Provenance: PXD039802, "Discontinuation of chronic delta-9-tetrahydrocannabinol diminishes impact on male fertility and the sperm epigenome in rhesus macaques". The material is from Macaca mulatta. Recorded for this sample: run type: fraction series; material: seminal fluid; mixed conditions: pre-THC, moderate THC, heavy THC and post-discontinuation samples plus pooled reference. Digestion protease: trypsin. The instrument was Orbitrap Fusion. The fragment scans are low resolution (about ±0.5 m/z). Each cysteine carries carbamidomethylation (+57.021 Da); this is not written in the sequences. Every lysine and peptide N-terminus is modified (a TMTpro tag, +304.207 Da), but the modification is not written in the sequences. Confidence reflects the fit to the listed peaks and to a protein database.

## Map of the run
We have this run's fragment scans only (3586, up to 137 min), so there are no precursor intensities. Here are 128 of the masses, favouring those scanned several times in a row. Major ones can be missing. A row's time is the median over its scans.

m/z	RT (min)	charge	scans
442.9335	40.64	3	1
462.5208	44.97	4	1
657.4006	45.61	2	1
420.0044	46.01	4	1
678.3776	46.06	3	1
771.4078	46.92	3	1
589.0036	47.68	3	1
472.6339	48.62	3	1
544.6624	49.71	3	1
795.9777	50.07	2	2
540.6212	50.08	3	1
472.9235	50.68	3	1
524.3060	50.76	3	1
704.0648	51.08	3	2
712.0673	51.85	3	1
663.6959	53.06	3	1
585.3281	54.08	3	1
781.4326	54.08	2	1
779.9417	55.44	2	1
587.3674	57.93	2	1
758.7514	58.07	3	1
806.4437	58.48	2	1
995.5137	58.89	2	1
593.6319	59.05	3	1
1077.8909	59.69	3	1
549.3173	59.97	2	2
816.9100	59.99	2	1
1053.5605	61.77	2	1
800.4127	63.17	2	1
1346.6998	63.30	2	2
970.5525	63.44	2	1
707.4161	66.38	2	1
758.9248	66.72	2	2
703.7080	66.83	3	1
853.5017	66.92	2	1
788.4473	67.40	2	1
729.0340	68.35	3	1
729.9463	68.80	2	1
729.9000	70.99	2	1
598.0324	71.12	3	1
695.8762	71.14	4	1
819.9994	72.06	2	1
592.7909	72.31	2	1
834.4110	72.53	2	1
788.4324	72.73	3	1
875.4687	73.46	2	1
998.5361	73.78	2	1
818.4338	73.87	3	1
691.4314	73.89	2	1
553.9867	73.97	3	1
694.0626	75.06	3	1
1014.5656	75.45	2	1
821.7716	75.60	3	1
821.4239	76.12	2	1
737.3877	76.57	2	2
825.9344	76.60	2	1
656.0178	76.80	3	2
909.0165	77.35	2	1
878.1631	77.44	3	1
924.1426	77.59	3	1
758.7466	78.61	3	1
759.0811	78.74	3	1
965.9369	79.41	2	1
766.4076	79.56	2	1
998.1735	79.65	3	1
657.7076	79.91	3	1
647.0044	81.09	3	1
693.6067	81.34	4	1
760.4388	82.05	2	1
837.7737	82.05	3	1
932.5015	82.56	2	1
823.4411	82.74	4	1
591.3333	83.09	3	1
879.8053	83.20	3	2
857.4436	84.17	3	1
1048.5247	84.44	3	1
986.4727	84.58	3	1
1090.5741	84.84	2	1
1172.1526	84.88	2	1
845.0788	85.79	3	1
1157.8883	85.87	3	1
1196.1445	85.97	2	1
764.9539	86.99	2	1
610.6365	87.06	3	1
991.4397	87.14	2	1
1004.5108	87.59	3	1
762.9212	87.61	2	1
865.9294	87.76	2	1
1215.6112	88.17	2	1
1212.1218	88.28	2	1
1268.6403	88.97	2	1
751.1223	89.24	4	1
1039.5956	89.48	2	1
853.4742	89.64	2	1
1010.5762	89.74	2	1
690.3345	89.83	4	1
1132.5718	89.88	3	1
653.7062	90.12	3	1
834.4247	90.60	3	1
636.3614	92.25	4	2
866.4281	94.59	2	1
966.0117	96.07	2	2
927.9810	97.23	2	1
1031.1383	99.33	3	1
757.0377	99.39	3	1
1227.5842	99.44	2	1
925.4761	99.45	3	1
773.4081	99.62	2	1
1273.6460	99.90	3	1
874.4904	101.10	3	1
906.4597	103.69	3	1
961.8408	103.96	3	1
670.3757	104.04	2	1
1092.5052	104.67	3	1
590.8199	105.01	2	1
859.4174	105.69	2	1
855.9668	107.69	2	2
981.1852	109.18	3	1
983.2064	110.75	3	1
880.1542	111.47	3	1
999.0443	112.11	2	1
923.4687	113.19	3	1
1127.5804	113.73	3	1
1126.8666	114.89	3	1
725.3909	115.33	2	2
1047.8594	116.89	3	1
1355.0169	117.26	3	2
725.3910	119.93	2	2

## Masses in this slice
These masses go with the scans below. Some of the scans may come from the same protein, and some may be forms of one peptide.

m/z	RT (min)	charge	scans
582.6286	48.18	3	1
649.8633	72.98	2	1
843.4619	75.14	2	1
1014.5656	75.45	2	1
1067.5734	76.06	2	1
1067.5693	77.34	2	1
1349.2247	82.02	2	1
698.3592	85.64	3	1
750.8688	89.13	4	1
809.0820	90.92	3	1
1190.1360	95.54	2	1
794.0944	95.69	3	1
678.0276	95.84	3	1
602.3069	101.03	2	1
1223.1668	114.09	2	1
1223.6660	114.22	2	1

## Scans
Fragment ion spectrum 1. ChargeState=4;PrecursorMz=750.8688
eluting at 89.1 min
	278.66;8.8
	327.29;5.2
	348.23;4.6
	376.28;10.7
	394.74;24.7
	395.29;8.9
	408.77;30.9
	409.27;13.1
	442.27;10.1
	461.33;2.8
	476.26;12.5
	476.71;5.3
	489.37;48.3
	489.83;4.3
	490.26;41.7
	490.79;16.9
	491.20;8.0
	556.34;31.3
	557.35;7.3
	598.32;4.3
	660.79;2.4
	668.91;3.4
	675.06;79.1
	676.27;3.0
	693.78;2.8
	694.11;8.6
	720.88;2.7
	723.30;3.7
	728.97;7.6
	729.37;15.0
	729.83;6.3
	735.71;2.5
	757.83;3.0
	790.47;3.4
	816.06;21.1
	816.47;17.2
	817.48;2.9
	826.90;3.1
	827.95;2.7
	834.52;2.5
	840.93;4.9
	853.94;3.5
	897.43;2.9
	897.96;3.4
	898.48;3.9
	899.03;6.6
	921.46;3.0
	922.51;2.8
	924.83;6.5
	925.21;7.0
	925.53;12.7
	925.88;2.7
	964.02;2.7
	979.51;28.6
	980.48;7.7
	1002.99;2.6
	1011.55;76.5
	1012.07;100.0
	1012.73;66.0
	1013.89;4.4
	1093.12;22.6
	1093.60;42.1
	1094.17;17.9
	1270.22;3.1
Peak identities:
* 834.52 = y7
* 921.46 = y8
* 461.33 = y8++
* 790.47 = y14++
* 840.93 = y15++
* 898.48 = y16++
* 1011.55 = y18++
* 675.06 = y18+++
* 1093.12 = y19++
* 729.37 = y19+++
* 816.06 = y21+++
* 442.27 = b1
* 556.34 = b2
* 278.66 = b2++
* 327.29 = b3++
* 816.47 = b4
* 408.77 = b4++
* 979.51 = b5
* 660.79 = b8++
* 348.23 = y3-H2O
* 557.35 = b2 iso1
* 817.48 = b4 iso1
* 980.48 = b5 iso1
Candidate: HNPYYPEDTGQVFQVSHSFPHPL
P(correct): 99%
Next best: none in contention

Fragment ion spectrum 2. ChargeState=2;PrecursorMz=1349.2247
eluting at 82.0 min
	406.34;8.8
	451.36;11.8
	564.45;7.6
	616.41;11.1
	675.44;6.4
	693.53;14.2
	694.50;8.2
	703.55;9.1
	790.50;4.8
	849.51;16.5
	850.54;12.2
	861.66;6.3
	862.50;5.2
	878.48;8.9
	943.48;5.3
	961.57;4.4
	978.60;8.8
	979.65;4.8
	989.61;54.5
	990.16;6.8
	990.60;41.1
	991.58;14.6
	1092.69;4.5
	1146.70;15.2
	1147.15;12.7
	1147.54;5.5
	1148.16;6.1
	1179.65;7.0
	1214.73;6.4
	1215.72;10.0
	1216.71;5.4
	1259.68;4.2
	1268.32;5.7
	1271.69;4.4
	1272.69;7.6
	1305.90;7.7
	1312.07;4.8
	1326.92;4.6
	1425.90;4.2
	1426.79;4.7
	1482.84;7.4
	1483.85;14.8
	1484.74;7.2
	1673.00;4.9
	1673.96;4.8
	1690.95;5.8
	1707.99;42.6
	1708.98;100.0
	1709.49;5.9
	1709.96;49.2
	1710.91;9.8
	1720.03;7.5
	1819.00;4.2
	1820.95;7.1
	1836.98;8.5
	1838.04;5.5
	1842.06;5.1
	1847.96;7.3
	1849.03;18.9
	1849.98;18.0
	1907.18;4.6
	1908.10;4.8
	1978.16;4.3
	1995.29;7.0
Peak identities:
* 451.36 = y1
* 564.45 = y2
* 1907.18 = y13
* 1978.16 = y14
* 989.61 = y14++
* 1707.99 = b12
* 1214.73 = y8-H2O
* 1215.72 = y8-NH3
* 703.55 = b4-NH3
* 1690.95 = b12-NH3
* 1216.71 = y8-NH3 iso1
* 1908.10 = y13 iso1
Candidate: SEQAALCNWTELTPEVLK
P(correct): 50%
Next best: DAEVEERRSWQENISLK [20%]; anything else [30%]
Another sequence also explains some of the peaks.

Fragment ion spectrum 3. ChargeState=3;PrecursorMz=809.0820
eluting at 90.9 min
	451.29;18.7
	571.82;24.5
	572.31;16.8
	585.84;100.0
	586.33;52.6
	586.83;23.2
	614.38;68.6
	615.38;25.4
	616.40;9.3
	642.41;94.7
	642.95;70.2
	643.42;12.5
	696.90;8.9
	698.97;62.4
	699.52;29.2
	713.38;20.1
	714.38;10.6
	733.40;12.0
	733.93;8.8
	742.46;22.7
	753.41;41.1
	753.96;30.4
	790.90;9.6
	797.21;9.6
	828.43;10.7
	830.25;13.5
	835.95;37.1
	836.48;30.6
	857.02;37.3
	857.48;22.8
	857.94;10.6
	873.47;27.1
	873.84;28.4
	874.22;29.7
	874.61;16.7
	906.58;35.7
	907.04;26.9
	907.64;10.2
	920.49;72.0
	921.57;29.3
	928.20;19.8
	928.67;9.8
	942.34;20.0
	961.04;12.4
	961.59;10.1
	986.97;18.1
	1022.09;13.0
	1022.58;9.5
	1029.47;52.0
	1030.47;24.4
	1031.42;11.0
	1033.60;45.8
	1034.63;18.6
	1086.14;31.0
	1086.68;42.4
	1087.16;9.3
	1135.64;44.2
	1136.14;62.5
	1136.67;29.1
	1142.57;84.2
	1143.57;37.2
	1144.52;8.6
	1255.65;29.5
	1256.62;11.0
Peak identities:
* 614.38 = y5
* 713.38 = y6
* 828.43 = y7
* 942.34 = y8
* 1029.47 = y9
* 1142.57 = y10
* 571.82 = y10++
* 1255.65 = y11
* 696.90 = y12++
* 753.41 = y13++
* 920.49 = b5
* 1033.60 = b6
* 585.84 = b7++
* 642.41 = b8++
* 698.97 = b9++
* 742.46 = b10++
* 857.02 = b12++
* 906.58 = b13++
* 1022.09 = b15++
* 1086.14 = b16++
* 1135.64 = b17++
* 733.40 = b10-H2O++
* 615.38 = y5 iso1
* 714.38 = y6 iso1
* 921.57 = b5 iso1
* 1030.47 = y9 iso1
* 1034.63 = b6 iso1
* 1143.57 = y10 iso1
* 1256.62 = y11 iso1
Candidate: LQCVDLHIISNDVCAQVH
P(correct): 99%
Next best: none in contention

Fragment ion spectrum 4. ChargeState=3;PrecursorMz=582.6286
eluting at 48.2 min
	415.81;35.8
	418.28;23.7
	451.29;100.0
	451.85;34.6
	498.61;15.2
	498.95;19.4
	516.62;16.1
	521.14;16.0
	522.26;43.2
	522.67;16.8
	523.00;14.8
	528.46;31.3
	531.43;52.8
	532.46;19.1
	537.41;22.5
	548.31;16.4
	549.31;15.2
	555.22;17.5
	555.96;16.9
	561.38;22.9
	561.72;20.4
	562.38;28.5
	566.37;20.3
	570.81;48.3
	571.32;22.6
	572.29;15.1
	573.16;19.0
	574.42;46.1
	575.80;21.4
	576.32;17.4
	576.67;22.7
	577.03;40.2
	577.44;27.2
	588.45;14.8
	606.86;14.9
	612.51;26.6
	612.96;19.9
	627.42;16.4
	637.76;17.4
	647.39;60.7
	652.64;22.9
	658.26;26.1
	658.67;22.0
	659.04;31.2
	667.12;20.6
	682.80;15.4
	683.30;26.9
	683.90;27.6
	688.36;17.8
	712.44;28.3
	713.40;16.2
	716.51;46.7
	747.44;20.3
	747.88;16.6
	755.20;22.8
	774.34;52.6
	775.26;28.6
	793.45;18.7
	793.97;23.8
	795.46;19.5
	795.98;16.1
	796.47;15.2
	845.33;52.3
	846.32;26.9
Peak identities:
* 774.34 = y6
* 845.33 = y7
* 418.28 = b1
* 531.43 = b2
* 588.45 = b3
* 716.51 = b4
* 451.29 = b6++
* 747.44 = b11++
* 577.03 = parent-H2O+++
* 532.46 = b2 iso1
* 775.26 = y6 iso1
* 846.32 = y7 iso1
Candidate: LLGQNAASCHHAY
P(correct): 99%
Next best: none in contention

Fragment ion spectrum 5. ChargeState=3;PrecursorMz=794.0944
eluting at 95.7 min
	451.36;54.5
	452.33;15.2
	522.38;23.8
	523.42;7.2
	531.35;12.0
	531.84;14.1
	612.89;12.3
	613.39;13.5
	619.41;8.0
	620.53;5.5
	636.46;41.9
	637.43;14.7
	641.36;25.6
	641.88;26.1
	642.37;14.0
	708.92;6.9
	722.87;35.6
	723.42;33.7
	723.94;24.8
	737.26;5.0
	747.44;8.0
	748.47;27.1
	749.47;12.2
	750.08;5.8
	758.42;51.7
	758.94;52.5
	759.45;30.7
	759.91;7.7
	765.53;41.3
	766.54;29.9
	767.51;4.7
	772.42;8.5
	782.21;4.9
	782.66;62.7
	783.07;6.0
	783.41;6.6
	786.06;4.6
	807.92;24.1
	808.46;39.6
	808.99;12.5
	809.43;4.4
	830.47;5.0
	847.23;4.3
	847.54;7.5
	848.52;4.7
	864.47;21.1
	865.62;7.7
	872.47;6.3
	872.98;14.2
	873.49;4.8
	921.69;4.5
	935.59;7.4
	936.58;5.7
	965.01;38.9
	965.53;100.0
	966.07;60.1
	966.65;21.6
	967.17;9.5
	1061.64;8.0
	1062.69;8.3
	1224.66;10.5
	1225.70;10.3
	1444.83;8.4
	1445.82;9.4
Peak identities:
* 451.36 = y1
* 522.38 = y2
* 636.46 = y3
* 765.53 = y4
* 864.47 = y5
* 935.59 = y6
* 1061.64 = b7
* 531.35 = b7++
* 1224.66 = b8
* 612.89 = b8++
* 641.36 = b9++
* 1444.83 = b10
* 722.87 = b10++
* 758.42 = b11++
* 872.47 = b13++
* 965.01 = b15++
* 619.41 = y3-NH3
* 748.47 = y4-NH3
* 847.54 = y5-NH3
* 807.92 = b12++ or y12-H2O++
* 452.33 = y1 iso1
* 523.42 = y2 iso1
* 637.43 = y3 iso1
* 749.47 = y4-NH3 iso1
* 848.52 = y5-NH3 iso1
* 865.62 = y5 iso1
* 1445.82 = b10 iso1
Candidate: DLTLDQAYGYAVENAK with an M+1 precursor
P(correct): 90%
Next best: none in contention

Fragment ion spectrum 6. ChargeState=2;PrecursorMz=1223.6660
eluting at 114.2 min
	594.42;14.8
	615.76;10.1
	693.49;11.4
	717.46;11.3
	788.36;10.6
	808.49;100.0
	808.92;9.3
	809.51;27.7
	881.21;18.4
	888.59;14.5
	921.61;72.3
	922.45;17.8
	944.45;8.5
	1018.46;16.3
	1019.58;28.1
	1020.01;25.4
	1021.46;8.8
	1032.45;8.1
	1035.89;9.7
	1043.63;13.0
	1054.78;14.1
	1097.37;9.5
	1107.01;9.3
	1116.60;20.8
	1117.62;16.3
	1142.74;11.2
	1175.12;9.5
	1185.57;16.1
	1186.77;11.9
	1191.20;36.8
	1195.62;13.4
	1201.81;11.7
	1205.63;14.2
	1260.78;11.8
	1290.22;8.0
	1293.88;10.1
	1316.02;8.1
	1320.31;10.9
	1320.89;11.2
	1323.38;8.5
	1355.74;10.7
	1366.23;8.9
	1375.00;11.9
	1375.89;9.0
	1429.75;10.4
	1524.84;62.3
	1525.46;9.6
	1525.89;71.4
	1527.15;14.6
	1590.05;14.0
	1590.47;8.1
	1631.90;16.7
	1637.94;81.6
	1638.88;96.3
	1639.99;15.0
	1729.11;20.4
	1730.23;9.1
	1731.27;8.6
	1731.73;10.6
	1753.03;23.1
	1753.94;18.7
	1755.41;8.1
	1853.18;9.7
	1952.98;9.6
Peak identities:
* 717.46 = y5
* 1185.57 = y9
* 1524.84 = y12
* 1637.94 = y13
* 1753.03 = y14
* 1952.98 = y16
* 594.42 = b3
* 693.49 = b4
* 808.49 = b5
* 921.61 = b6
* 1260.78 = b9
* 1729.11 = b13
* 922.45 = b6 iso1
* 1638.88 = y13 iso1
* 1730.23 = b13 iso1
* 1753.94 = y14 iso1
Candidate: TSTVDLPIENQLLWQIDR with an M+1 precursor
P(correct): 70%
Next best: TSTVDLPIEN[Deamidated]QLLWQIDR [10%]; TSTVDLPIENQLLWQ[Deamidated]IDR [5%]; anything else [15%]

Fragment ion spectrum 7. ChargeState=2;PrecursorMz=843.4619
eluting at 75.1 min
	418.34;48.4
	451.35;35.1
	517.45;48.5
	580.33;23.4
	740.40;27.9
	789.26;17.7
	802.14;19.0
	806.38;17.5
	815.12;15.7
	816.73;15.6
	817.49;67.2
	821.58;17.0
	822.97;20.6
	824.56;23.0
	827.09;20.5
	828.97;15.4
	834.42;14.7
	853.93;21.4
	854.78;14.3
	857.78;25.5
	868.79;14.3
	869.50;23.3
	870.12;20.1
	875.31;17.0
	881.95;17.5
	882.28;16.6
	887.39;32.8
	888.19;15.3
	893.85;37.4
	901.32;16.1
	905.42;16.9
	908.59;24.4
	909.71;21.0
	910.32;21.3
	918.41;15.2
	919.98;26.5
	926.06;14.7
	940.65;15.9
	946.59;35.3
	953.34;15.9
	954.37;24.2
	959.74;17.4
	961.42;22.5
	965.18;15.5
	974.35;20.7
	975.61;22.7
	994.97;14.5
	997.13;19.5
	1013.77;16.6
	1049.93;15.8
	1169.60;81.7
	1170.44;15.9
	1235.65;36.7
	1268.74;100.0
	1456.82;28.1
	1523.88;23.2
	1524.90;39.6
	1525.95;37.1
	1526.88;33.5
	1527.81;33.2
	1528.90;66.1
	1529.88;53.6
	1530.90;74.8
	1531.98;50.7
Peak identities:
* 451.35 = y1
* 580.33 = y2
* 740.40 = y3
* 869.50 = y4
* 1169.60 = y7
* 1268.74 = y8
* 418.34 = b1
* 517.45 = b2
* 817.49 = b5
* 946.59 = b6
* 1235.65 = b8
* 834.42 = parent-H2O++
* 1170.44 = y7 iso1
Candidate: IVGGWECEK
P(correct): 99%
Next best: none in contention

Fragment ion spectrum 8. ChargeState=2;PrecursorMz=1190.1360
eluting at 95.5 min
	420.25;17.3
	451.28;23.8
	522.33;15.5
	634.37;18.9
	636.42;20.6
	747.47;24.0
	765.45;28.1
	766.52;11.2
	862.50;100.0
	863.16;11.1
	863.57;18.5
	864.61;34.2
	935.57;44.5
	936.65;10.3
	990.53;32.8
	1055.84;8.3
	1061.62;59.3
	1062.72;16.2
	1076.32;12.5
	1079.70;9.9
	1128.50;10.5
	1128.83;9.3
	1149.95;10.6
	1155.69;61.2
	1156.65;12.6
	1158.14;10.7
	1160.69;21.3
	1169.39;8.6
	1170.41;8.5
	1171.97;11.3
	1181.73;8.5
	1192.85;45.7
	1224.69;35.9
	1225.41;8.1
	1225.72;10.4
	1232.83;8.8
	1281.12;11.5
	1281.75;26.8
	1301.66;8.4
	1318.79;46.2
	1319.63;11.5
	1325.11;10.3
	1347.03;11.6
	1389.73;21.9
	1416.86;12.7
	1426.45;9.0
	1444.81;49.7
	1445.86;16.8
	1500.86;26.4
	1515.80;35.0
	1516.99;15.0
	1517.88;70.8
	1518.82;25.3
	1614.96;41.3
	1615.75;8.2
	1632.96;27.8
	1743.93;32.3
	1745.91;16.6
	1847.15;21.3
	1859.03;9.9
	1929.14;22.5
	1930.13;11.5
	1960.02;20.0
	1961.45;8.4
Peak identities:
* 451.28 = y1
* 522.33 = y2
* 636.42 = y3
* 765.45 = y4
* 864.61 = y5
* 935.57 = y6
* 1155.69 = y8
* 1318.79 = y9
* 1389.73 = y10
* 1517.88 = y11
* 1632.96 = y12
* 1745.91 = y13
* 1960.02 = y15
* 420.25 = b1
* 634.37 = b3
* 747.47 = b4
* 862.50 = b5
* 990.53 = b6
* 1061.62 = b7
* 1224.69 = b8
* 1281.75 = b9
* 1444.81 = b10
* 1515.80 = b11
* 1614.96 = b12
* 1743.93 = b13
* 1929.14 = b15
* 1301.66 = y9-NH3
* 1500.86 = y11-NH3
* 766.52 = y4 iso1
* 936.65 = y6 iso1
* 1062.72 = b7 iso1
* 1156.65 = y8 iso1
* 1319.63 = y9 iso1
* 1445.86 = b10 iso1
* 1516.99 = b11 iso1
* 1518.82 = y11 iso1
* 1930.13 = b15 iso1
Candidate: DLTLDQAYGYAVENAK
P(correct): 99%
Next best: none in contention

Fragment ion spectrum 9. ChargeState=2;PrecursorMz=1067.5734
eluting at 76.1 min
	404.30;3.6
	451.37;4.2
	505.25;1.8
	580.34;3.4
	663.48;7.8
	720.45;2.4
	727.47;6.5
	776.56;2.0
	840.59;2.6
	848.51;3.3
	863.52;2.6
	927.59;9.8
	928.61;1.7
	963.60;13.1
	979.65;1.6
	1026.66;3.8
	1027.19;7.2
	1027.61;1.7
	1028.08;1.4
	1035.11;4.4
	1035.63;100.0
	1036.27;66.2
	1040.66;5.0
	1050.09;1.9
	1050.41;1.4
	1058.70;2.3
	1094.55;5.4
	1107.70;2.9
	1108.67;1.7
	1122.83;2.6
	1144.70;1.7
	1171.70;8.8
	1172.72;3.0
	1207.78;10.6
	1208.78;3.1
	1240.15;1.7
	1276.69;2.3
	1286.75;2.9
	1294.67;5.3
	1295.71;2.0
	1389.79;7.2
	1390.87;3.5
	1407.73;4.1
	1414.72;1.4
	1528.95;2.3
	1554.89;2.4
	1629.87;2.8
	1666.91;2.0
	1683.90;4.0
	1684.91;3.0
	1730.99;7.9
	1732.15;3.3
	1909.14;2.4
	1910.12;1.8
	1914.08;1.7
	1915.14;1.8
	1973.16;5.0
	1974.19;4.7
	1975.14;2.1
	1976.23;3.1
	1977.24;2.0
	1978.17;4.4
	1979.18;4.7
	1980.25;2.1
Peak identities:
* 451.37 = y1
* 580.34 = y2
* 727.47 = y3
* 840.59 = y4
* 927.59 = y5
* 1040.66 = y6
* 1171.70 = y7
* 1286.75 = y8
* 1528.95 = y10
* 1629.87 = y11
* 1730.99 = y12
* 404.30 = b1
* 720.45 = b4
* 848.51 = b5
* 963.60 = b6
* 1094.55 = b7
* 1207.78 = b8
* 1294.67 = b9
* 1407.73 = b10
* 1554.89 = b11
* 1683.90 = b12
* 1276.69 = b9-H2O
* 1389.79 = b10-H2O
* 1058.70 = parent-H2O++
* 928.61 = y5 iso1
* 1172.72 = y7 iso1
* 1208.78 = b8 iso1
* 1295.71 = b9 iso1
* 1684.91 = b12 iso1
* 1732.15 = y12 iso1
Candidate: VTTNQDMLSIM[Oxidation]EK
P(correct): 99%
Next best: none in contention

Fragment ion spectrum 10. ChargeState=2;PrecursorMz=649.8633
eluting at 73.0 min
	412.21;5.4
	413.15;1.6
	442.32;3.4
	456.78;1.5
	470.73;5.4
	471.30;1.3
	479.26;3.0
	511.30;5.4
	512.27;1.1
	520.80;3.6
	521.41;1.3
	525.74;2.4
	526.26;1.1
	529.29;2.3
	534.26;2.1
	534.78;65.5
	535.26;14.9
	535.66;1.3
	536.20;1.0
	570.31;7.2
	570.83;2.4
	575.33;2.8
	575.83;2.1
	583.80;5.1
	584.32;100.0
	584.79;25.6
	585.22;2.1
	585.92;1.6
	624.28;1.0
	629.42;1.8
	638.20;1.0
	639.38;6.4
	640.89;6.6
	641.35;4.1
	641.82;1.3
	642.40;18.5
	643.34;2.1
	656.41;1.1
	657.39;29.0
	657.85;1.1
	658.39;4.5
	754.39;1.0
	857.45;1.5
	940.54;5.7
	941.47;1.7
Peak identities:
* 642.40 = y5
* 442.32 = b1
* 529.29 = b2
* 657.39 = b3
* 940.54 = b5
* 534.78 = b6++
* 584.32 = b7++
* 511.30 = b2-H2O
* 639.38 = b3-H2O
* 640.89 = parent-H2O++
* 512.27 = b2-H2O iso1
* 643.34 = y5 iso1
* 941.47 = b5 iso1
Candidate: HSQPWQVL
P(correct): 99%
Next best: none in contention

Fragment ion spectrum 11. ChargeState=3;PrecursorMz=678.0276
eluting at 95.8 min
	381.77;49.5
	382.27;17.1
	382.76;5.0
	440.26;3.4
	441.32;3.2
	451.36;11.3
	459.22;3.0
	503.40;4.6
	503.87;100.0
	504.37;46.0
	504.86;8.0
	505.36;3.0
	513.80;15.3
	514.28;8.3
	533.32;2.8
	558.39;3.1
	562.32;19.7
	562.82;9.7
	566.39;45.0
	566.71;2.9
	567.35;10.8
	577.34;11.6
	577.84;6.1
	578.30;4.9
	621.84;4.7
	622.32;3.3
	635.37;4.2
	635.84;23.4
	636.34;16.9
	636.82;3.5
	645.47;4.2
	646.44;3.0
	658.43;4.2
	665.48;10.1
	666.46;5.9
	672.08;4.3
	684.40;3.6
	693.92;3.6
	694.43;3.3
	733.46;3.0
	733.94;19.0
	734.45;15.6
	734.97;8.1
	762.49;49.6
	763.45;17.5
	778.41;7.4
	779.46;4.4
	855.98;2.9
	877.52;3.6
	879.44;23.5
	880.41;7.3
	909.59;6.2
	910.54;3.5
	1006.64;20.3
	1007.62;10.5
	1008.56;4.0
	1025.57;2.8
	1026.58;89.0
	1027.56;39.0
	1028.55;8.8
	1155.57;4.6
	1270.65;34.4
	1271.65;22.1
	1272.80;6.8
Peak identities:
* 451.36 = y1
* 566.39 = y2
* 665.48 = y3
* 762.49 = y4
* 381.77 = y4++
* 909.59 = y5
* 1006.64 = y6
* 503.87 = y6++
* 577.34 = y7++
* 635.37 = b3
* 879.44 = b5
* 1026.58 = b6
* 513.80 = b6++
* 562.32 = b7++
* 1270.65 = b8
* 635.84 = b8++
* 684.40 = b9++
* 733.94 = b10++
* 763.45 = y4 iso1
* 880.41 = b5 iso1
* 910.54 = y5 iso1
* 1007.62 = y6 iso1
* 1027.56 = b6 iso1
* 1271.65 = b8 iso1
Candidate: QMADEFPFPVDK
P(correct): 99%
Next best: none in contention

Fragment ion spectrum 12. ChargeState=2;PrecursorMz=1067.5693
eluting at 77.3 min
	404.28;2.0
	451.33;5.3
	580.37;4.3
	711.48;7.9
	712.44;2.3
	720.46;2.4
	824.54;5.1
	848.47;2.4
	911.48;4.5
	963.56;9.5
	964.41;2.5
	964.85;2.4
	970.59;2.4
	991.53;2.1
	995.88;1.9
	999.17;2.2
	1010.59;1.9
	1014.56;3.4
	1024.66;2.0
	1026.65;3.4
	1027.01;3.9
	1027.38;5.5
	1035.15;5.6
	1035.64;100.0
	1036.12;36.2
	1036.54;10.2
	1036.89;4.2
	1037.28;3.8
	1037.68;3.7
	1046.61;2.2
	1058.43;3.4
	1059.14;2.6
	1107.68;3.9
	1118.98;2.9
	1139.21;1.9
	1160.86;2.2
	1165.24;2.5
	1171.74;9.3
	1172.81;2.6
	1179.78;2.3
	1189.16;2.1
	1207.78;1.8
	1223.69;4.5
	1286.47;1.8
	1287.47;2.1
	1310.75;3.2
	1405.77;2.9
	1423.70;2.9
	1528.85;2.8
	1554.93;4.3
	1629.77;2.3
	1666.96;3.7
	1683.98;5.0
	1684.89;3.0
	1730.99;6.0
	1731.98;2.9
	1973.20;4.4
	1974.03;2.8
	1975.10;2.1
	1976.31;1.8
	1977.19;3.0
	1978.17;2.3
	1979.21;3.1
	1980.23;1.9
The same precursor as scan 9. A modification may sit on another residue here, which would move the fragments between the two sites. The peaks in common include scan 9's b11, b12, y1, y2, y7, y10, y11 and y12.
Peak identities:
* 451.33 = y1
* 580.37 = y2
* 711.48 = y3
* 824.54 = y4
* 911.48 = y5
* 1024.66 = y6
* 1171.74 = y7
* 1528.85 = y10
* 1629.77 = y11
* 1730.99 = y12
* 404.28 = b1
* 720.46 = b4
* 848.47 = b5
* 963.56 = b6
* 1223.69 = b8
* 1310.75 = b9
* 1423.70 = b10
* 1554.93 = b11
* 1683.98 = b12
* 1405.77 = b10-H2O
* 1666.96 = b12-NH3
* 712.44 = y3 iso1
* 964.41 = b6 iso1
* 1172.81 = y7 iso1
* 1684.89 = b12 iso1
* 1731.98 = y12 iso1
Candidate: VTTNQDM[Oxidation]LSIMEK
P(correct): 99%
Next best: none in contention

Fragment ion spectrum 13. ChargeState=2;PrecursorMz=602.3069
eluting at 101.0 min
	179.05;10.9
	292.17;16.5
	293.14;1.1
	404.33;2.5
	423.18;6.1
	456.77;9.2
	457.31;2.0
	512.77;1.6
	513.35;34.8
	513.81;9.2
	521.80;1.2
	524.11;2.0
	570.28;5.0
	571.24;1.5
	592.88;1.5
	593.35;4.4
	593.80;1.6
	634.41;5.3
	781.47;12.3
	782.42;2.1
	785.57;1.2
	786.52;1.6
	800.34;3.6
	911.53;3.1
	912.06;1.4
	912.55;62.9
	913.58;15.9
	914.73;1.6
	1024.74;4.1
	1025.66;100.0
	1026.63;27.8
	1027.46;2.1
Peak identities:
* 179.05 = y1
* 292.17 = y2
* 423.18 = y3
* 570.28 = y4
* 800.34 = y6
* 404.33 = b1
* 634.41 = b3
* 781.47 = b4
* 912.55 = b5
* 1025.66 = b6
* 593.35 = parent-H2O++
* 571.24 = y4 iso1
* 913.58 = b5 iso1
* 1026.63 = b6 iso1
Candidate: VTEFMLC
P(correct): 99%
Next best: none in contention

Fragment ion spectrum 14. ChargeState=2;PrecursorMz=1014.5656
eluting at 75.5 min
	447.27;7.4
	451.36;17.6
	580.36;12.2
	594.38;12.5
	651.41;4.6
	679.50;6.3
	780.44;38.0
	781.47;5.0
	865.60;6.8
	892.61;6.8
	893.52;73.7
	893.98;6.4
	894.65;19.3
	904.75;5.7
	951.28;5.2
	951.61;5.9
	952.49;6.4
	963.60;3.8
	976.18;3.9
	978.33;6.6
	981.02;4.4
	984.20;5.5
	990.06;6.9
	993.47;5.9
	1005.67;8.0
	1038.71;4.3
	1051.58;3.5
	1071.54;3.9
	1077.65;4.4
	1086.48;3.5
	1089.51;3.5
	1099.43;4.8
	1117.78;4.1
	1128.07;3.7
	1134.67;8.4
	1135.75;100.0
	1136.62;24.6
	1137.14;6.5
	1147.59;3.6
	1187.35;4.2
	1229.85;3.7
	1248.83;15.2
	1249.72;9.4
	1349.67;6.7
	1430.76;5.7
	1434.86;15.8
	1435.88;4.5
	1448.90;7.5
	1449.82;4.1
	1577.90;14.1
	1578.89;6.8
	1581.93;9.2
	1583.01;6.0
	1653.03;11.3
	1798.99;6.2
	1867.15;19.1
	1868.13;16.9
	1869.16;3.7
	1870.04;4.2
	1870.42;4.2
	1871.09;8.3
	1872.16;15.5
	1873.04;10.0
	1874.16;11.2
Peak identities:
* 451.36 = y1
* 580.36 = y2
* 679.50 = y3
* 951.61 = y7
* 1038.71 = y8
* 1135.75 = y9
* 1434.86 = y12
* 1581.93 = y13
* 1653.03 = y14
* 447.27 = b2
* 594.38 = b3
* 651.41 = b4
* 893.52 = b6
* 1077.65 = b8
* 1134.67 = b9
* 1349.67 = b12
* 1448.90 = b13
* 1577.90 = b14
* 1117.78 = y9-H2O
* 1430.76 = b13-H2O
* 865.60 = a6
* 780.44 = b5 or y4
* 1248.83 = y10 or b11
* 1005.67 = parent-H2O++
* 1136.62 = y9 iso1
* 1435.88 = y12 iso1
* 1449.82 = b13 iso1
* 1578.89 = b14 iso1
* 1583.01 = y13 iso1
Candidate: AAFGELPSGGGTVEK
P(correct): 99%
Next best: none in contention

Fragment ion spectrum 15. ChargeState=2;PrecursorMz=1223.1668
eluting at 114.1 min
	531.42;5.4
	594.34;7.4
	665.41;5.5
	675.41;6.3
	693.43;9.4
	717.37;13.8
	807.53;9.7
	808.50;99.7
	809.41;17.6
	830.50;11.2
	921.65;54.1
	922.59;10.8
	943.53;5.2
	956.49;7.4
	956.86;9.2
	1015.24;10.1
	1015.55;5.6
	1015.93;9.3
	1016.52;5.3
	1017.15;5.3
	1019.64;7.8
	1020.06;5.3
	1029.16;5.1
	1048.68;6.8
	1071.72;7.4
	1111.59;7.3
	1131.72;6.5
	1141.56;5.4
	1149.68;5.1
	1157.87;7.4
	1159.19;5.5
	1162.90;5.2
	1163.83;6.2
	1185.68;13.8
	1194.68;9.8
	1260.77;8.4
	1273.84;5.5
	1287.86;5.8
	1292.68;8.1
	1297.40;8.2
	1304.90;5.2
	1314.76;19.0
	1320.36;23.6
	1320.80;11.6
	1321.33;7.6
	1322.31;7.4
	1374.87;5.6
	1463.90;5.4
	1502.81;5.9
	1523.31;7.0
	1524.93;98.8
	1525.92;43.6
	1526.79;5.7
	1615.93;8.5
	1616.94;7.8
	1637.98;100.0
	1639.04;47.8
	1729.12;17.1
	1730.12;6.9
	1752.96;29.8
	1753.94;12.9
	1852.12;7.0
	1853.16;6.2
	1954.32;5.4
Peak identities:
* 531.42 = y4
* 717.37 = y5
* 830.50 = y6
* 943.53 = y7
* 1071.72 = y8
* 1185.68 = y9
* 1314.76 = y10
* 1524.93 = y12
* 1637.98 = y13
* 1752.96 = y14
* 1852.12 = y15
* 594.34 = b3
* 693.43 = b4
* 808.50 = b5
* 921.65 = b6
* 1131.72 = b8
* 1260.77 = b9
* 1374.87 = b10
* 1502.81 = b11
* 1615.93 = b12
* 1729.12 = b13
* 675.41 = b4-H2O
* 665.41 = a4
* 809.41 = b5 iso1
* 922.59 = b6 iso1
* 1525.92 = y12 iso1
* 1616.94 = b12 iso1
* 1639.04 = y13 iso1
* 1730.12 = b13 iso1
* 1753.94 = y14 iso1
* 1853.16 = y15 iso1
Candidate: TSTVDLPIENQLLWQIDR
P(correct): 99%
Next best: none in contention

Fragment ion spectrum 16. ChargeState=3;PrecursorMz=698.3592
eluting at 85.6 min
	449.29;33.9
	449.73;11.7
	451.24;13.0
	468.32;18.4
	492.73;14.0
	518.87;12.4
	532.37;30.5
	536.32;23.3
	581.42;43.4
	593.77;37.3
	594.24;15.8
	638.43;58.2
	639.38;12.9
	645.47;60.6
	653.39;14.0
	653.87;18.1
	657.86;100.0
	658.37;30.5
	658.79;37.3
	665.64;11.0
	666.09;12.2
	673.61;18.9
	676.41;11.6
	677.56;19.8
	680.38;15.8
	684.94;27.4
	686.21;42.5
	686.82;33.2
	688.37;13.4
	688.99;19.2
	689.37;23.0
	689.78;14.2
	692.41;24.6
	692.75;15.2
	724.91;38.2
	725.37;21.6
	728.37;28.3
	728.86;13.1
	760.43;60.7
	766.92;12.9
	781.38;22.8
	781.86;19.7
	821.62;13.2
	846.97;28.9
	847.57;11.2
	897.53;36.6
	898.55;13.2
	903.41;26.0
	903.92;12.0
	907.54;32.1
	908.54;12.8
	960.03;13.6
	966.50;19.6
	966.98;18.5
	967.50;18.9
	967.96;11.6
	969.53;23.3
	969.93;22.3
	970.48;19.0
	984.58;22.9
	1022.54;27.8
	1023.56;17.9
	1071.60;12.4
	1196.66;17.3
Peak identities:
* 532.37 = y4
* 645.47 = y5
* 760.43 = y6
* 897.53 = y7
* 449.29 = y7++
* 984.58 = y8
* 492.73 = y8++
* 1071.60 = y9
* 536.32 = y9++
* 593.77 = y10++
* 728.37 = y13++
* 468.32 = b1
* 581.42 = b2
* 638.43 = b3
* 907.54 = b6
* 1022.54 = b7
* 1196.66 = b9
* 724.91 = b11++
* 781.38 = b12++
* 846.97 = b13++
* 903.41 = b14++
* 960.03 = b15++
* 658.37 = b10-H2O++
* 692.41 = parent-H2O+++
* 639.38 = b3 iso1
* 898.55 = y7 iso1
* 908.54 = b6 iso1
* 1023.56 = b7 iso1
Candidate: YLGPGDDSSHDLMLLR
P(correct): 99%
Next best: none in contention

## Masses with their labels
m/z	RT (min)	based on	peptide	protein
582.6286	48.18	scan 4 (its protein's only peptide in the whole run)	LLGQNAASCHHAY	COL18A1 (rests on one peptide)
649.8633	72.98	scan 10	HSQPWQVL	KLK3
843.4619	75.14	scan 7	IVGGWECEK	KLK3
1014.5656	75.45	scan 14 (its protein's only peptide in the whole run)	AAFGELPSGGGTVEK	GALM (rests on one peptide)
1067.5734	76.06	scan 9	VTTNQDMLSIM[Oxidation]EK	SERPING1
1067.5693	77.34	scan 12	VTTNQDM[Oxidation]LSIMEK	SERPING1
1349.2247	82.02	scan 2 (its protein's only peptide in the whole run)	SEQAALCNWTELTPEVLK (uncertain)	a variant or close relative of ROPN1B, if the peptide is right (rests on one peptide)
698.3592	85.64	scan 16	YLGPGDDSSHDLMLLR	KLK3
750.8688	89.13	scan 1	HNPYYPEDTGQVFQVSHSFPHPL	KLK3
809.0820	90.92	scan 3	LQCVDLHIISNDVCAQVH	KLK3
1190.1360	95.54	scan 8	DLTLDQAYGYAVENAK	WARS1
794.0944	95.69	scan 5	DLTLDQAYGYAVENAK with an M+1 precursor	WARS1
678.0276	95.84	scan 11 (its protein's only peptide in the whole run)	QMADEFPFPVDK	PM20D1 (rests on one peptide)
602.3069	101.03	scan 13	VTEFMLC	a variant or close relative of KLK3
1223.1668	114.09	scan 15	TSTVDLPIENQLLWQIDR	HSPA4
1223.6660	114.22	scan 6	TSTVDLPIENQLLWQIDR with an M+1 precursor (modification uncertain)	HSPA4

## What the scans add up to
- Scans 1, 3, 7, 10, 13 and 16: 6 peptides of Prostate-specific antigen (KLK3, P33619) or of its close relatives.